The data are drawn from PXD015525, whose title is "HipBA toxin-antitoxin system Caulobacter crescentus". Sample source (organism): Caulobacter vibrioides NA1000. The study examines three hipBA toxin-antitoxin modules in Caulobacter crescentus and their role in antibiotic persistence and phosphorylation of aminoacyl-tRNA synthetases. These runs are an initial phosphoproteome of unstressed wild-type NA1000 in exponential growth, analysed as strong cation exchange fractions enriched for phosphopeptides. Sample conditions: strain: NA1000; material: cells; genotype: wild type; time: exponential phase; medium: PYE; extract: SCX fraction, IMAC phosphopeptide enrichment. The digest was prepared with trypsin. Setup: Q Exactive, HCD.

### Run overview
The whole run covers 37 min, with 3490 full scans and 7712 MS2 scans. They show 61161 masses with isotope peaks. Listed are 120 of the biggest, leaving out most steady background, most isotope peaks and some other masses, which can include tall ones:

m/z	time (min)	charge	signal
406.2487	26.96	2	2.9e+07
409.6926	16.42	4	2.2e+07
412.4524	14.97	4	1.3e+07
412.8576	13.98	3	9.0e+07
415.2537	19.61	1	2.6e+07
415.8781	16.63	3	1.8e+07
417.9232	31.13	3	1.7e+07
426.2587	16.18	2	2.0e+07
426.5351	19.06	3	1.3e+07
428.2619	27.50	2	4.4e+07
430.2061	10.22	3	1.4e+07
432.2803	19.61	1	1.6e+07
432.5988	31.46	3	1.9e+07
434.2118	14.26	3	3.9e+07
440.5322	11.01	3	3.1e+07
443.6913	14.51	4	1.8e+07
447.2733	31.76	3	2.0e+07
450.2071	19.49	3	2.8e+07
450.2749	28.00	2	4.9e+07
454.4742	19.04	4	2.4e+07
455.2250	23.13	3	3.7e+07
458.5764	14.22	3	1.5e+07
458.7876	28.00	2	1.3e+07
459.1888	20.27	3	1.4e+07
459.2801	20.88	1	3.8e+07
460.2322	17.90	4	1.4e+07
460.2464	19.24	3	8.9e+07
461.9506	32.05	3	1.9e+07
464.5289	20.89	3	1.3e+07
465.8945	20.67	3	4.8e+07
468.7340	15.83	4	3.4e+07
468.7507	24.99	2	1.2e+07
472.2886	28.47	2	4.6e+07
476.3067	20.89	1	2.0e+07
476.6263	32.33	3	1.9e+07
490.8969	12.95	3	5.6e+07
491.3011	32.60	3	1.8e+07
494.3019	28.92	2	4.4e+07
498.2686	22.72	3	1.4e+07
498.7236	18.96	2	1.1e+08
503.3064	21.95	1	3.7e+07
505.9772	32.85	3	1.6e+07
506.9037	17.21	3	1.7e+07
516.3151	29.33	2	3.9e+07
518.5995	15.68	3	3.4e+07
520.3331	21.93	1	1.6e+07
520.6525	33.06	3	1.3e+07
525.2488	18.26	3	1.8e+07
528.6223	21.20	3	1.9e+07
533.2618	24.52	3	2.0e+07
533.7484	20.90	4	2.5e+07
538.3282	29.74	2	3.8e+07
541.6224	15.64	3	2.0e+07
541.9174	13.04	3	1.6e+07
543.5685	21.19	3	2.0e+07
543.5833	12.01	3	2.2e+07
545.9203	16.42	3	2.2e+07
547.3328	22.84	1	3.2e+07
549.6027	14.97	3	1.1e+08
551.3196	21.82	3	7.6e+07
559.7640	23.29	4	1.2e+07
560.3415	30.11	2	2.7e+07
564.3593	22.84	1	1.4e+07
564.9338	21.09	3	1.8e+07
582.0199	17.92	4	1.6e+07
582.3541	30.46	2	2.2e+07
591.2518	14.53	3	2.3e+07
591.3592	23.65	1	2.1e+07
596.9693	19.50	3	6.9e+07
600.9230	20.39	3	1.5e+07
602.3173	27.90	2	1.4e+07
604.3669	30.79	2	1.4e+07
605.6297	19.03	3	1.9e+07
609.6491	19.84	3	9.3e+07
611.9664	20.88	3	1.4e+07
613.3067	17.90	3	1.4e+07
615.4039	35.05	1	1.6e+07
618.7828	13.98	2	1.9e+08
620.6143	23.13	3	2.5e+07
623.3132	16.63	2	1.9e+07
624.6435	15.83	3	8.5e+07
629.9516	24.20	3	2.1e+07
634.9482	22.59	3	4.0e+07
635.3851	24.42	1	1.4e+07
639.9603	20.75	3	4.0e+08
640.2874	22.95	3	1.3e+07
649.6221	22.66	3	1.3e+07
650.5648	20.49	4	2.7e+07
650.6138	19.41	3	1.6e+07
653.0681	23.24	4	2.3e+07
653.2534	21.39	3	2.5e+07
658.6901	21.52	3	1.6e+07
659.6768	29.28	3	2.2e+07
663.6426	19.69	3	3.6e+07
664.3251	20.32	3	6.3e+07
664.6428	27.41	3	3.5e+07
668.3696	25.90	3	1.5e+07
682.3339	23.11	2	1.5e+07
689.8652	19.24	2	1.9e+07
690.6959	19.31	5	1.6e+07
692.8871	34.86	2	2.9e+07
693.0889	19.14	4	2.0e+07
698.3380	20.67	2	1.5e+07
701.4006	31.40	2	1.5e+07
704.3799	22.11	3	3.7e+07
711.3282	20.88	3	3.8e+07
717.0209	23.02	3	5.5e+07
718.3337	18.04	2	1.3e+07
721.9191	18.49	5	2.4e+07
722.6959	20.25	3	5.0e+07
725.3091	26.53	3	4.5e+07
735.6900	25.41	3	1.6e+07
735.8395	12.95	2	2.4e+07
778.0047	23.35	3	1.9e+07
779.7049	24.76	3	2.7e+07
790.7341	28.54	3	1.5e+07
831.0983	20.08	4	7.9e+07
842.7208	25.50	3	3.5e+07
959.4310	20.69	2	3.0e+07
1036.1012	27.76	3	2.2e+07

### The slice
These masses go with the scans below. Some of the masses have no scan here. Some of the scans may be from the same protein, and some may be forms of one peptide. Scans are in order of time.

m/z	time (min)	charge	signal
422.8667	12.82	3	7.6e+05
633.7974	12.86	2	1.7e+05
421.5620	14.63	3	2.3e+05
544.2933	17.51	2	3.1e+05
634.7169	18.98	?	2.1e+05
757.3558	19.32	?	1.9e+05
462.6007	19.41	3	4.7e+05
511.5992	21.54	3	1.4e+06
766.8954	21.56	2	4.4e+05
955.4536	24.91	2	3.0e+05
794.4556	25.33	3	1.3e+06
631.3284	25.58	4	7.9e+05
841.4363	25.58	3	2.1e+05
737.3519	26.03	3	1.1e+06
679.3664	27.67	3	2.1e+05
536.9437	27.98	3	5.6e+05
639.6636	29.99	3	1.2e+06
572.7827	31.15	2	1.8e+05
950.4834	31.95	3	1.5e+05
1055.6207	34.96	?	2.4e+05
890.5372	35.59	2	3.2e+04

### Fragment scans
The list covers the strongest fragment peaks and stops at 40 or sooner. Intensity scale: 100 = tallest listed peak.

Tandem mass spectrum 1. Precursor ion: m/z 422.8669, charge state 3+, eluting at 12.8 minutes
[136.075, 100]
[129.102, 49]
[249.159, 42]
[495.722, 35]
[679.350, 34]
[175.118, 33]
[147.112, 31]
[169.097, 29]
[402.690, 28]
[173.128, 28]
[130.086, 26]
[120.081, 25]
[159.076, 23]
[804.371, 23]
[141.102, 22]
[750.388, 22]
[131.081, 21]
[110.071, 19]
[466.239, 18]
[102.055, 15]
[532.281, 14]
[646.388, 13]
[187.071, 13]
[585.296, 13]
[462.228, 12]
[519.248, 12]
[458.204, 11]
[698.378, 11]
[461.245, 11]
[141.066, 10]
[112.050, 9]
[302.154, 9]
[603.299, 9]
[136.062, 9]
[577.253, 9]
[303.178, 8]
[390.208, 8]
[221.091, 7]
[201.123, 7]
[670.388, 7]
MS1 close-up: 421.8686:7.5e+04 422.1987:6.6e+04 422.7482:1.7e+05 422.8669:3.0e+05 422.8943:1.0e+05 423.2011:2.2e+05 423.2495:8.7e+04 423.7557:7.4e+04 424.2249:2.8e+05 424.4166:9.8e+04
Interpretation: LYGEGGSHYQR (99%)
Protein: 2'-deoxycytidine 5'-triphosphate deaminase (CCNA_02320, A0A0H3C8S3)
Peak labels: [(102.055, "imm E"), (110.071, "imm H"), (136.075, "imm Y"), (159.076, "int. GE-CO"), (175.118, "y(1)"), (187.071, "int. GE"), (221.091, "int. YG"), (249.159, "a(2)"), (302.154, "y(4)++"), (303.178, "y(2)"), (402.690, "y(7)++"), (458.204, "y(8)-H2O++"), (466.239, "y(3)"), (495.722, "y(9)++"), (577.253, "b(6)"), (603.299, "y(4)"), (804.371, "y(7)")]

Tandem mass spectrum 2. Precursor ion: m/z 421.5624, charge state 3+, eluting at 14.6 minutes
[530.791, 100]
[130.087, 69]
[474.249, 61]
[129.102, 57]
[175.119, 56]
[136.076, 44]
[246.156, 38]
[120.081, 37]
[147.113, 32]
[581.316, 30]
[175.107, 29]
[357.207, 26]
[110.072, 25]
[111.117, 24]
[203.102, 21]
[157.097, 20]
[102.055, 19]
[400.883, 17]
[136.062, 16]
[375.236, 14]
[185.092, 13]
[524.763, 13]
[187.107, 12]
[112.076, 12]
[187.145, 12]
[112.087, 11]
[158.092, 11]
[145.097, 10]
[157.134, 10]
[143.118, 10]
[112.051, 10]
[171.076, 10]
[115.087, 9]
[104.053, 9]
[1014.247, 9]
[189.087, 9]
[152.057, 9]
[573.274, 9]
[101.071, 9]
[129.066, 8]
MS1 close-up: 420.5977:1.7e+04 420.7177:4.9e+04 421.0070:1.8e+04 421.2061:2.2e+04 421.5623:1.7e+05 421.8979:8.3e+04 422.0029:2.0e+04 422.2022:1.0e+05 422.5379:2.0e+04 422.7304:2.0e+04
Interpretation: TTLATREDSLR (99%)
Protein: Outer membrane efflux protein (CCNA_00849, A0A0H3C7Y7)
Peak labels: [(102.055, "imm E"), (112.087, "imm R-NH3"), (158.092, "y(1)-NH3"), (175.107, "a(2)"), (175.119, "y(1)"), (185.092, "b(2)-H2O"), (203.102, "b(2)"), (375.236, "y(3)"), (474.249, "y(8)++"), (530.791, "y(9)++"), (581.316, "y(10)++")]

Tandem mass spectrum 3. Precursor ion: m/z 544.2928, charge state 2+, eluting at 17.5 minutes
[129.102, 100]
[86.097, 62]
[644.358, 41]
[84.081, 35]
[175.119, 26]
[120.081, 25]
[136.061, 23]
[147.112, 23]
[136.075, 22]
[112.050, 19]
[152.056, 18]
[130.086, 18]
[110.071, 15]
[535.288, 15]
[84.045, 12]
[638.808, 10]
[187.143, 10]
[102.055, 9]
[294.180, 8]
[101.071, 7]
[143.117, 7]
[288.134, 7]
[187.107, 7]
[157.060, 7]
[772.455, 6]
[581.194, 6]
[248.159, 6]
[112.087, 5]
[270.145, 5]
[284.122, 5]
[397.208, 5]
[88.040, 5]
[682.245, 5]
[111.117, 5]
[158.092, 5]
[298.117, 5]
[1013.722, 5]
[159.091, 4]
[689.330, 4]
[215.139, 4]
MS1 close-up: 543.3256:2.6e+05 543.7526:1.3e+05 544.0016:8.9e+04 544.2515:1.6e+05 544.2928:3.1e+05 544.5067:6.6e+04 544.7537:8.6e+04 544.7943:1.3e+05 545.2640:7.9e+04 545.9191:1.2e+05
Interpretation: EWKPGELTK (99%)
Protein: Serine protease, peptidase family S9A (CCNA_03802, A0A0H3CD87)
Peak labels: [(84.045, "imm E-H2O"), (84.081, "imm K-NH3"), (86.097, "imm L/I"), (102.055, "a(1)"), (129.102, "y(1)-H2O"), (130.086, "y(1)-NH3"), (147.112, "y(1)"), (159.091, "imm W"), (248.159, "y(2)"), (284.122, "int. PGE"), (288.134, "a(2)"), (298.117, "b(2)-H2O"), (397.208, "int. PGEL"), (535.288, "parent-H2O++"), (644.358, "y(6)"), (772.455, "y(7)")]

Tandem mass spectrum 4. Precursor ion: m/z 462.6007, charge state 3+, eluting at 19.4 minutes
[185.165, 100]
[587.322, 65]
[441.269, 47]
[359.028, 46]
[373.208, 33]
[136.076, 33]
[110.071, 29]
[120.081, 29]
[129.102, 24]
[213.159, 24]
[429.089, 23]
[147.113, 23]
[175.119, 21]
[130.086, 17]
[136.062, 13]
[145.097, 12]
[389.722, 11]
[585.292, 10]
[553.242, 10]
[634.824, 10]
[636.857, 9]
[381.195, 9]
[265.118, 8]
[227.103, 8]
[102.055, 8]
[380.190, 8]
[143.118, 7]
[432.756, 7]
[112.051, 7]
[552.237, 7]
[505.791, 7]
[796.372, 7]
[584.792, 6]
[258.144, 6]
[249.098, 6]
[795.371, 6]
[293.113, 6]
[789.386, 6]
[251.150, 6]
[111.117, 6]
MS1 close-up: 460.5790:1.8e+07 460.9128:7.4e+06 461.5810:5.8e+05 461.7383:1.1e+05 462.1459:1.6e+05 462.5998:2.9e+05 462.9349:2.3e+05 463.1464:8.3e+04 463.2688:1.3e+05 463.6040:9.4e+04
Interpretation: LVYEPLTARPAR (90%)
Protein: 2'-deoxycytidine 5'-triphosphate deaminase (CCNA_02320, A0A0H3C8S3)
Peak labels: [(102.055, "imm E"), (136.076, "imm Y"), (175.119, "y(1)"), (185.165, "a(2)"), (213.159, "b(2)"), (227.103, "int. EP"), (265.118, "int. YE-CO"), (293.113, "int. YE"), (432.756, "y(8)-NH3++"), (441.269, "y(8)++"), (505.791, "y(9)++"), (587.322, "y(10)++"), (636.857, "y(11)++")]

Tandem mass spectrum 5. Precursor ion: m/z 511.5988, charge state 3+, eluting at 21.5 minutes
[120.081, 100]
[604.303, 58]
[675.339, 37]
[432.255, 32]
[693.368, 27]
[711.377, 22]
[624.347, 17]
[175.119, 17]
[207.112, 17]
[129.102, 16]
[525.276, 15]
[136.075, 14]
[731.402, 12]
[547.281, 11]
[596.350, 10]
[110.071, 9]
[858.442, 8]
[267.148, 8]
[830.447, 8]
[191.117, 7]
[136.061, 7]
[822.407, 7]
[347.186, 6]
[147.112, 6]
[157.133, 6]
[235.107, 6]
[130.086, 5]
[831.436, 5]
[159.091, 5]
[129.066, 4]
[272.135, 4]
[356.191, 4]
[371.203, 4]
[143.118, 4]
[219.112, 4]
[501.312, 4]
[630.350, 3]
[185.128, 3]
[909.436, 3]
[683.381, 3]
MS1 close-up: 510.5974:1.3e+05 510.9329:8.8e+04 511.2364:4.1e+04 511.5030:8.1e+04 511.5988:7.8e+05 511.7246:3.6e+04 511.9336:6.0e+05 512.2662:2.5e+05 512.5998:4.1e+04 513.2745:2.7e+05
Interpretation: DRVPGVSFAGDGSLR (99%)
Protein: Serine protease, peptidase family S9A (CCNA_03802, A0A0H3CD87)
Peak labels: [(120.081, "imm F"), (129.066, "int. AG"), (175.119, "y(1)"), (191.117, "int. FA-CO"), (207.112, "int. SF-CO"), (219.112, "int. FA"), (235.107, "int. SF"), (272.135, "b(2)"), (347.186, "b(7)-H2O++"), (356.191, "b(7)++"), (371.203, "b(3)"), (432.255, "y(4)"), (525.276, "b(5)"), (547.281, "y(5)"), (596.350, "a(6)"), (604.303, "y(6)"), (624.347, "b(6)"), (675.339, "y(7)"), (683.381, "a(7)"), (693.368, "b(7)-H2O"), (711.377, "b(7)"), (822.407, "y(8)"), (830.447, "a(8)"), (858.442, "b(8)"), (909.436, "y(9)")]

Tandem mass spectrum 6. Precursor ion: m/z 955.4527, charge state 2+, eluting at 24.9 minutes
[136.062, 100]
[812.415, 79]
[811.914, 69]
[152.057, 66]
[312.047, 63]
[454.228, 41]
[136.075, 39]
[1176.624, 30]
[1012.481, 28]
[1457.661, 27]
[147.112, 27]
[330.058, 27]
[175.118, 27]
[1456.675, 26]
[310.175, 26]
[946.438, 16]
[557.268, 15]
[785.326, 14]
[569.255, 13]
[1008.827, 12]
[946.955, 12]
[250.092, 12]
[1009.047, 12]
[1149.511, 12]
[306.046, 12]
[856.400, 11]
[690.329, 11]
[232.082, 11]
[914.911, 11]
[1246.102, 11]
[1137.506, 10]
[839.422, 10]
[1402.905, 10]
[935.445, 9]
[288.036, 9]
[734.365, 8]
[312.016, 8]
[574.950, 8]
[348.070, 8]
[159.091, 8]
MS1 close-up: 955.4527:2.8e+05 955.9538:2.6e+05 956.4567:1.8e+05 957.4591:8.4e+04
Interpretation: no confident match

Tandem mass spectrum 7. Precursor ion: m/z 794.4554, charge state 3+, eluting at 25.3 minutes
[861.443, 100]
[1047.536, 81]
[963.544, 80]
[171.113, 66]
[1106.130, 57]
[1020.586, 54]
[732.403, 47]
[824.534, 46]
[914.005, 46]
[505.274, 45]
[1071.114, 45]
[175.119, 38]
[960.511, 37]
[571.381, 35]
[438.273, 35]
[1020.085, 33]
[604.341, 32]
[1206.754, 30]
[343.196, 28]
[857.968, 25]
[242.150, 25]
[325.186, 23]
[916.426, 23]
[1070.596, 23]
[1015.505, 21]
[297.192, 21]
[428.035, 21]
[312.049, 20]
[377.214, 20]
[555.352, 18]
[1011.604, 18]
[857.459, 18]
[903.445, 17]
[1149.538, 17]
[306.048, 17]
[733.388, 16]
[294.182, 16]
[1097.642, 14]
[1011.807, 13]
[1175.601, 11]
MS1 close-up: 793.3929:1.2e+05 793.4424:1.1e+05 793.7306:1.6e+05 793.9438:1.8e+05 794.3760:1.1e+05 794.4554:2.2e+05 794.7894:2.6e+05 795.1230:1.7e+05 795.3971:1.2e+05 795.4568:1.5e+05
Interpretation: AVATLVLRPTALQSVEQVQTTR (99%)
Protein: Serine protease, peptidase family S9A (CCNA_03802, A0A0H3CD87)
Peak labels: [(171.113, "b(2)"), (175.119, "y(1)"), (242.150, "b(3)"), (325.186, "b(4)-H2O"), (343.196, "b(4)"), (377.214, "y(3)"), (438.273, "b(5)-H2O"), (505.274, "y(4)"), (555.352, "b(6)"), (604.341, "y(5)"), (732.403, "y(6)"), (824.534, "b(8)"), (857.459, "y(15)++"), (857.968, "y(15)++ iso1"), (861.443, "y(7)"), (914.005, "y(16)++"), (960.511, "y(8)"), (963.544, "y(17)++"), (1020.085, "y(18)++"), (1020.586, "y(18)++ iso1"), (1047.536, "y(9)"), (1070.596, "y(19)++"), (1106.130, "y(20)++"), (1175.601, "y(10)"), (1206.754, "b(12)")]

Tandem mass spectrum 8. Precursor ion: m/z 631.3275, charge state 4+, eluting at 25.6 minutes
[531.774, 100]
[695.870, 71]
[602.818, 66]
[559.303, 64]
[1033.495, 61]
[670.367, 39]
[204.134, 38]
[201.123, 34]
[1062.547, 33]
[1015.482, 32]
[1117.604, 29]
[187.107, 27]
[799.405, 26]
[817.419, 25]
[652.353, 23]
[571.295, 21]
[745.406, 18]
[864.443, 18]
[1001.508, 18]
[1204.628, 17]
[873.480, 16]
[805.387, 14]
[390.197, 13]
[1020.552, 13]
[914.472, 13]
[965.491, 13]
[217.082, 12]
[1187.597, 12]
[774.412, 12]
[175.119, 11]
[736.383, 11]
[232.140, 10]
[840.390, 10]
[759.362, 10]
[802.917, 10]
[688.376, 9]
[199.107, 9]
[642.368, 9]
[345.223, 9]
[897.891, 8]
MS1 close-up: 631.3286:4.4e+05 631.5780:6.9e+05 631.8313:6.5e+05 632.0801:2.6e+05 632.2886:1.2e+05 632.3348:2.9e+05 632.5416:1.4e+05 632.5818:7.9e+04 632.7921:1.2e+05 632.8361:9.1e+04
Interpretation: EVFRGVETDVSVSPFVLRDADGK (99%)
Protein: Serine protease, peptidase family S9A (CCNA_03802, A0A0H3CD87)
Peak labels: [(187.107, "y(2)-NH3"), (201.123, "a(2)"), (204.134, "y(2)"), (217.082, "int. TD"), (390.197, "y(4)"), (559.303, "y(10)++"), (571.295, "b(5)-H2O"), (602.818, "y(11)++"), (652.353, "y(12)++"), (670.367, "b(6)-H2O"), (688.376, "b(6)"), (695.870, "y(13)++"), (745.406, "y(14)++"), (774.412, "y(7)"), (799.405, "b(7)-H2O"), (802.917, "y(15)++"), (817.419, "b(7)"), (873.480, "y(8)"), (1015.482, "b(9)-H2O"), (1020.552, "y(9)"), (1033.495, "b(9)"), (1117.604, "y(10)"), (1187.597, "y(11)-NH3"), (1204.628, "y(11)")]

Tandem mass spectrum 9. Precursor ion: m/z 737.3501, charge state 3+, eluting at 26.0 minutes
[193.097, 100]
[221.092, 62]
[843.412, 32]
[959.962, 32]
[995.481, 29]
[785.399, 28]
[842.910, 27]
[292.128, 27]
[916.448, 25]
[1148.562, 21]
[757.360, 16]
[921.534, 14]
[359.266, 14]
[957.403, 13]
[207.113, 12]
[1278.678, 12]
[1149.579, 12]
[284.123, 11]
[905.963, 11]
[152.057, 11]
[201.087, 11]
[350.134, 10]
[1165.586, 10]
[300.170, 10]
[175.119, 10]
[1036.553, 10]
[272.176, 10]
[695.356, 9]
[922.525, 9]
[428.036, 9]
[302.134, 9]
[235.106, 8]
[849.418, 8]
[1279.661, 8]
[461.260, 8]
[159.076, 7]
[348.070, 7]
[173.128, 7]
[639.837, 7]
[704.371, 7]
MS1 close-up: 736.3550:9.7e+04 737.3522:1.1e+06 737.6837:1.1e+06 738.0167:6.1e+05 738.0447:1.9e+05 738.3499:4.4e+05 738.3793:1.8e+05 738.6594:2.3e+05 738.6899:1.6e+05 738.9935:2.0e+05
Interpretation: GYASFDYQLEDYRAGDLVK (99%)
Protein: Elongation factor 4 (lepA, B8H2Z7)
Peak labels: [(159.076, "int. AS"), (193.097, "a(2)"), (207.113, "int. YA-CO"), (221.092, "b(2)"), (235.106, "int. YA"), (292.128, "b(3)"), (350.134, "int. SFD"), (359.266, "y(3)"), (461.260, "y(8)++"), (639.837, "y(11)++"), (695.356, "y(12)-NH3++"), (785.399, "y(13)++"), (842.910, "y(14)++"), (843.412, "y(14)++ iso1"), (916.448, "y(15)++"), (959.962, "y(16)++"), (995.481, "y(17)++"), (1148.562, "y(10)-NH3"), (1165.586, "y(10)"), (1278.678, "y(11)")]

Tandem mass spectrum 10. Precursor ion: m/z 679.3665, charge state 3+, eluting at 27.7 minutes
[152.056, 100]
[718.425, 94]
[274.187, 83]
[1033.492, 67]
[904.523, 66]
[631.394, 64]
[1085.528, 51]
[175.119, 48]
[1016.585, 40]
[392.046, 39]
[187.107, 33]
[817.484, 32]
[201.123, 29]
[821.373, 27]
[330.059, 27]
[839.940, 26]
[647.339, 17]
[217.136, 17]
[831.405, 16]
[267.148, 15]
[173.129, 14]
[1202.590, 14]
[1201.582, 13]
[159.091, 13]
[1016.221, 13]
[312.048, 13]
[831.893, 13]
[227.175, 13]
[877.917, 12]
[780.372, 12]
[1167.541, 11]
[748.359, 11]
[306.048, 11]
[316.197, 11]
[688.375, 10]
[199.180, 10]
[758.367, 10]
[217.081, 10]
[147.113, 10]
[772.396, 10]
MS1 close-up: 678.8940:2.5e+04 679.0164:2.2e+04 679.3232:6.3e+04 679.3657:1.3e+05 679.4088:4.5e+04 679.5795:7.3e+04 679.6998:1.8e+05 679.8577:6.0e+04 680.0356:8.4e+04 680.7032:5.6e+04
Compared with scan 8, this peptide measures about 486.20 Da lighter. Shared peaks include scan 8's b(6) and b(9). Shifted by that mass, divided by the ion's charge: that scan's y(10) to 631.394 (y(5) here), y(10)++ to 316.197 (y(5)++ here), y(11) to 718.425 (y(6) here).
Interpretation: EVFRGVETDVSVSPFVLR (90%)
Protein: Serine protease, peptidase family S9A (CCNA_03802, A0A0H3CD87)
Peak labels: [(175.119, "y(1)"), (201.123, "a(2)"), (316.197, "y(5)++"), (631.394, "y(5)"), (688.375, "b(6)"), (718.425, "y(6)"), (817.484, "y(7)"), (904.523, "y(8)"), (1033.492, "b(9)"), (1201.582, "b(11)-H2O"), (1202.590, "b(11)-H2O iso1")]

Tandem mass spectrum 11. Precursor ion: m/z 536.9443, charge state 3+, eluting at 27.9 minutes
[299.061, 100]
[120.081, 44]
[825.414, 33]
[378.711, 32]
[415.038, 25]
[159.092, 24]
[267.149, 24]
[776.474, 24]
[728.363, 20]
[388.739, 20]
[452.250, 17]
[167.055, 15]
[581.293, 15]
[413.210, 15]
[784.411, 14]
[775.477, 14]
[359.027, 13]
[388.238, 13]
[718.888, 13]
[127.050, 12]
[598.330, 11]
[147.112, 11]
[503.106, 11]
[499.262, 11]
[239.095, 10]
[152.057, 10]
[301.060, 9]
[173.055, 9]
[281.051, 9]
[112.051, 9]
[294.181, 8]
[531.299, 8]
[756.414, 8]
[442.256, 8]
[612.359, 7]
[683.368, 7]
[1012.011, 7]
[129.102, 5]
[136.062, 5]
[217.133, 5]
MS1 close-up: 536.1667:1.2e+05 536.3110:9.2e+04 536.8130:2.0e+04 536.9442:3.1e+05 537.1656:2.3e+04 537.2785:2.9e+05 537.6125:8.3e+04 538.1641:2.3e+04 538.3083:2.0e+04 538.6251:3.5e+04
Interpretation: GDAVRVWPFETGFK (99%)
Protein: Molybdopterin-guanine dinucleotide biosynthesis protein A (CCNA_02098, A0A0H3C9I1)
Peak labels: [(120.081, "imm F"), (129.102, "y(1)-H2O"), (147.112, "y(1)"), (159.092, "imm W"), (173.055, "b(2)"), (294.181, "y(2)"), (413.210, "y(7)++"), (442.256, "int. RVW"), (452.250, "y(4)"), (499.262, "b(5)"), (581.293, "y(5)"), (598.330, "b(6)"), (683.368, "y(11)++"), (718.888, "y(12)++"), (728.363, "y(6)"), (756.414, "a(7)"), (784.411, "b(7)"), (825.414, "y(7)")]

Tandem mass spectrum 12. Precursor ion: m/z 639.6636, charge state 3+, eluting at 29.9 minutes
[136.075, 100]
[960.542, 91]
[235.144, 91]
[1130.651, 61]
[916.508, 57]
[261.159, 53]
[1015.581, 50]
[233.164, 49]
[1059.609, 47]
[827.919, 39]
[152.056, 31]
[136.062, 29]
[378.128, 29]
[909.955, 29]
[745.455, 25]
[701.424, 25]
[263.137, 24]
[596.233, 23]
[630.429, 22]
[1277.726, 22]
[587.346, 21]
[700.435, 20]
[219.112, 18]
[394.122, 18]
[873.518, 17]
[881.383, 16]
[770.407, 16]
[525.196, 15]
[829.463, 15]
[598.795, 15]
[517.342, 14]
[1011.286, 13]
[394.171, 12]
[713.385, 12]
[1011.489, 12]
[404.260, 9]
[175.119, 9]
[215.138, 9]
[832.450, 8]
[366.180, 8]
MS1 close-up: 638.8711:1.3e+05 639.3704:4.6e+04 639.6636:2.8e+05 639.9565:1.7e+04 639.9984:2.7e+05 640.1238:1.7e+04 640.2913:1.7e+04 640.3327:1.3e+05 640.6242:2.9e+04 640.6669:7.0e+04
Interpretation: VYDDFFAVSQDLITRK (99%)
Protein: Serine protease, peptidase family S9A (CCNA_03802, A0A0H3CD87)
Peak labels: [(136.075, "imm Y"), (215.138, "int. IT"), (219.112, "int. FA"), (235.144, "a(2)"), (263.137, "b(2)"), (366.180, "int. FFA"), (378.128, "int. DDF"), (394.122, "int. YDD"), (404.260, "y(3)"), (517.342, "y(4)"), (525.196, "int. DDFF"), (630.429, "y(5)"), (745.455, "y(6)"), (770.407, "y(13)++"), (827.919, "y(14)++"), (873.518, "y(7)"), (960.542, "y(8)"), (1059.609, "y(9)"), (1130.651, "y(10)"), (1277.726, "y(11)")]

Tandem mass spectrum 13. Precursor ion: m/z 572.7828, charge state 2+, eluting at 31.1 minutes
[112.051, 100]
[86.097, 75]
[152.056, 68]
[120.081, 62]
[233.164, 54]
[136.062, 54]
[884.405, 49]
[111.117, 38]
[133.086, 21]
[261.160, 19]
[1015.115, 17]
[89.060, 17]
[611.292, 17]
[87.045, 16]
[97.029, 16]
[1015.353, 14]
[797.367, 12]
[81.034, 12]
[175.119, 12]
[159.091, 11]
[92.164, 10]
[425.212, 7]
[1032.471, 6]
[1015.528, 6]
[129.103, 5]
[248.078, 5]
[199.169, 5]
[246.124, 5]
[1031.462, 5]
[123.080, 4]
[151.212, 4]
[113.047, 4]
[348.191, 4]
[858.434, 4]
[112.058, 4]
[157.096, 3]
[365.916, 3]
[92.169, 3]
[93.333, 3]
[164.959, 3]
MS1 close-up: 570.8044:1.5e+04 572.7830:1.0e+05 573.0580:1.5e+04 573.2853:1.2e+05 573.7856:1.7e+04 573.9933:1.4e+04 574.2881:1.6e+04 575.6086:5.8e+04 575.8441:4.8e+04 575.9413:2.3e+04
Interpretation: LFSWWSYR (99%)
Protein: Exodeoxyribonuclease III (CCNA_03821, A0A0H3CG43)
Peak labels: [(86.097, "imm L/I"), (120.081, "imm F"), (159.091, "imm W"), (175.119, "y(1)"), (233.164, "a(2)"), (261.160, "b(2)"), (348.191, "b(3)"), (425.212, "y(3)"), (611.292, "y(4)"), (797.367, "y(5)"), (884.405, "y(6)"), (1031.462, "y(7)"), (1032.471, "y(7) iso1")]

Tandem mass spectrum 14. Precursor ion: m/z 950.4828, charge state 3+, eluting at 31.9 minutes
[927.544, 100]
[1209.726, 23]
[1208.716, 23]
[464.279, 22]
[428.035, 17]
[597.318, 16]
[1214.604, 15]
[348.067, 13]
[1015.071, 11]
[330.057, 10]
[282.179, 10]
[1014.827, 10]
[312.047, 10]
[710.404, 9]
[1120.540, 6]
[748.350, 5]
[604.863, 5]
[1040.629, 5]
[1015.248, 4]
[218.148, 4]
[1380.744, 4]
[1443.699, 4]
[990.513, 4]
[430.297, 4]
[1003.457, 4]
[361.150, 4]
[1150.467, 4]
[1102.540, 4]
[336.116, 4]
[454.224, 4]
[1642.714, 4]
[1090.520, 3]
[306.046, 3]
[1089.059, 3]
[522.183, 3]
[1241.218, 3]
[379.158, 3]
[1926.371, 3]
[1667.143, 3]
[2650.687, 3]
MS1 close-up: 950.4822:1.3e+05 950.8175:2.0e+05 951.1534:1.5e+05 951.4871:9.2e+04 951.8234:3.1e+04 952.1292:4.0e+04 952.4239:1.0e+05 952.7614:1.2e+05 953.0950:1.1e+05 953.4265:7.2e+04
Interpretation: YSQIGAGASWVGEYGDPAIPSELAVIAK (90%)
Protein: Serine protease, peptidase family S9A (CCNA_03802, A0A0H3CD87)
Peak labels: [(218.148, "y(2)"), (282.179, "int. PAI"), (336.116, "int. YGD"), (361.150, "b(3)-H2O"), (379.158, "b(3)"), (430.297, "y(4)"), (464.279, "y(9)++"), (597.318, "int. PSELAV"), (604.863, "y(12)++"), (748.350, "b(8)"), (927.544, "y(9)"), (1003.457, "b(10)-H2O"), (1040.629, "y(10)"), (1120.540, "b(11)"), (1208.716, "y(12)"), (1209.726, "y(12) iso1")]

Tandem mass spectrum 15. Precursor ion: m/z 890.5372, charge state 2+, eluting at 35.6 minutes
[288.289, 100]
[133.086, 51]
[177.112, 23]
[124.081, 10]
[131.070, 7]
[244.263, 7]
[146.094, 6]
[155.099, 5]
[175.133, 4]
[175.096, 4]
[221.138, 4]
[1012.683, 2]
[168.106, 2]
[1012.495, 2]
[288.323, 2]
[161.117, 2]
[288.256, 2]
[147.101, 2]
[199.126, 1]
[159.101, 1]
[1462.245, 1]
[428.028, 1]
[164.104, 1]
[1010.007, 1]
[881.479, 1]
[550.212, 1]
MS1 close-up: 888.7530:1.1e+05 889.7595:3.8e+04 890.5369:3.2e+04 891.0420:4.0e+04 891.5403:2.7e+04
Interpretation: unidentified

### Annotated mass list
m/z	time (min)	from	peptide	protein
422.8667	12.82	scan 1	LYGEGGSHYQR	2'-deoxycytidine 5'-triphosphate deaminase (A0A0H3C8S3)
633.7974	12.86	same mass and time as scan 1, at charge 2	LYGEGGSHYQR	2'-deoxycytidine 5'-triphosphate deaminase (A0A0H3C8S3)
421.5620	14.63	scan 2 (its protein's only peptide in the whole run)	TTLATREDSLR	Outer membrane efflux protein (A0A0H3C7Y7) (rests on one peptide)
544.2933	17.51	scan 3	EWKPGELTK	Serine protease, peptidase family S9A (A0A0H3CD87)
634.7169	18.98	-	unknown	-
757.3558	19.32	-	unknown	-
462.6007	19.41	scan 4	LVYEPLTARPAR	2'-deoxycytidine 5'-triphosphate deaminase (A0A0H3C8S3)
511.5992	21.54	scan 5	DRVPGVSFAGDGSLR	Serine protease, peptidase family S9A (A0A0H3CD87)
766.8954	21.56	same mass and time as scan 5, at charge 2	DRVPGVSFAGDGSLR	Serine protease, peptidase family S9A (A0A0H3CD87)
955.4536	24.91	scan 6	unknown	-
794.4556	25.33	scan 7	AVATLVLRPTALQSVEQVQTTR	Serine protease, peptidase family S9A (A0A0H3CD87)
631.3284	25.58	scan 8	EVFRGVETDVSVSPFVLRDADGK	Serine protease, peptidase family S9A (A0A0H3CD87)
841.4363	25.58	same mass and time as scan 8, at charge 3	EVFRGVETDVSVSPFVLRDADGK	Serine protease, peptidase family S9A (A0A0H3CD87)
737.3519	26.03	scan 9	GYASFDYQLEDYRAGDLVK	lepA
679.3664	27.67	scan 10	EVFRGVETDVSVSPFVLR	Serine protease, peptidase family S9A (A0A0H3CD87)
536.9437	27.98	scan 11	GDAVRVWPFETGFK	Molybdopterin-guanine dinucleotide biosynthesis protein A (A0A0H3C9I1)
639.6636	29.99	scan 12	VYDDFFAVSQDLITRK	Serine protease, peptidase family S9A (A0A0H3CD87)
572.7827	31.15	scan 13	LFSWWSYR	Exodeoxyribonuclease III (A0A0H3CG43)
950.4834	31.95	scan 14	YSQIGAGASWVGEYGDPAIPSELAVIAK	Serine protease, peptidase family S9A (A0A0H3CD87)
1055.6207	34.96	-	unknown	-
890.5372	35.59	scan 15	unknown	-

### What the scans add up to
- Scans 1 and 4: 2 peptides of 2'-deoxycytidine 5'-triphosphate deaminase (CCNA_02320, A0A0H3C8S3). These scans cover residues 306-328 of its 341 residues.
- Scans 3, 5, 7, 8, 10, 12 and 14: 7 peptides of Serine protease, peptidase family S9A (CCNA_03802, A0A0H3CD87). These scans cover residues 96-110, 221-229, 250-272, 349-370, 549-564 and 609-636 of its 718 residues.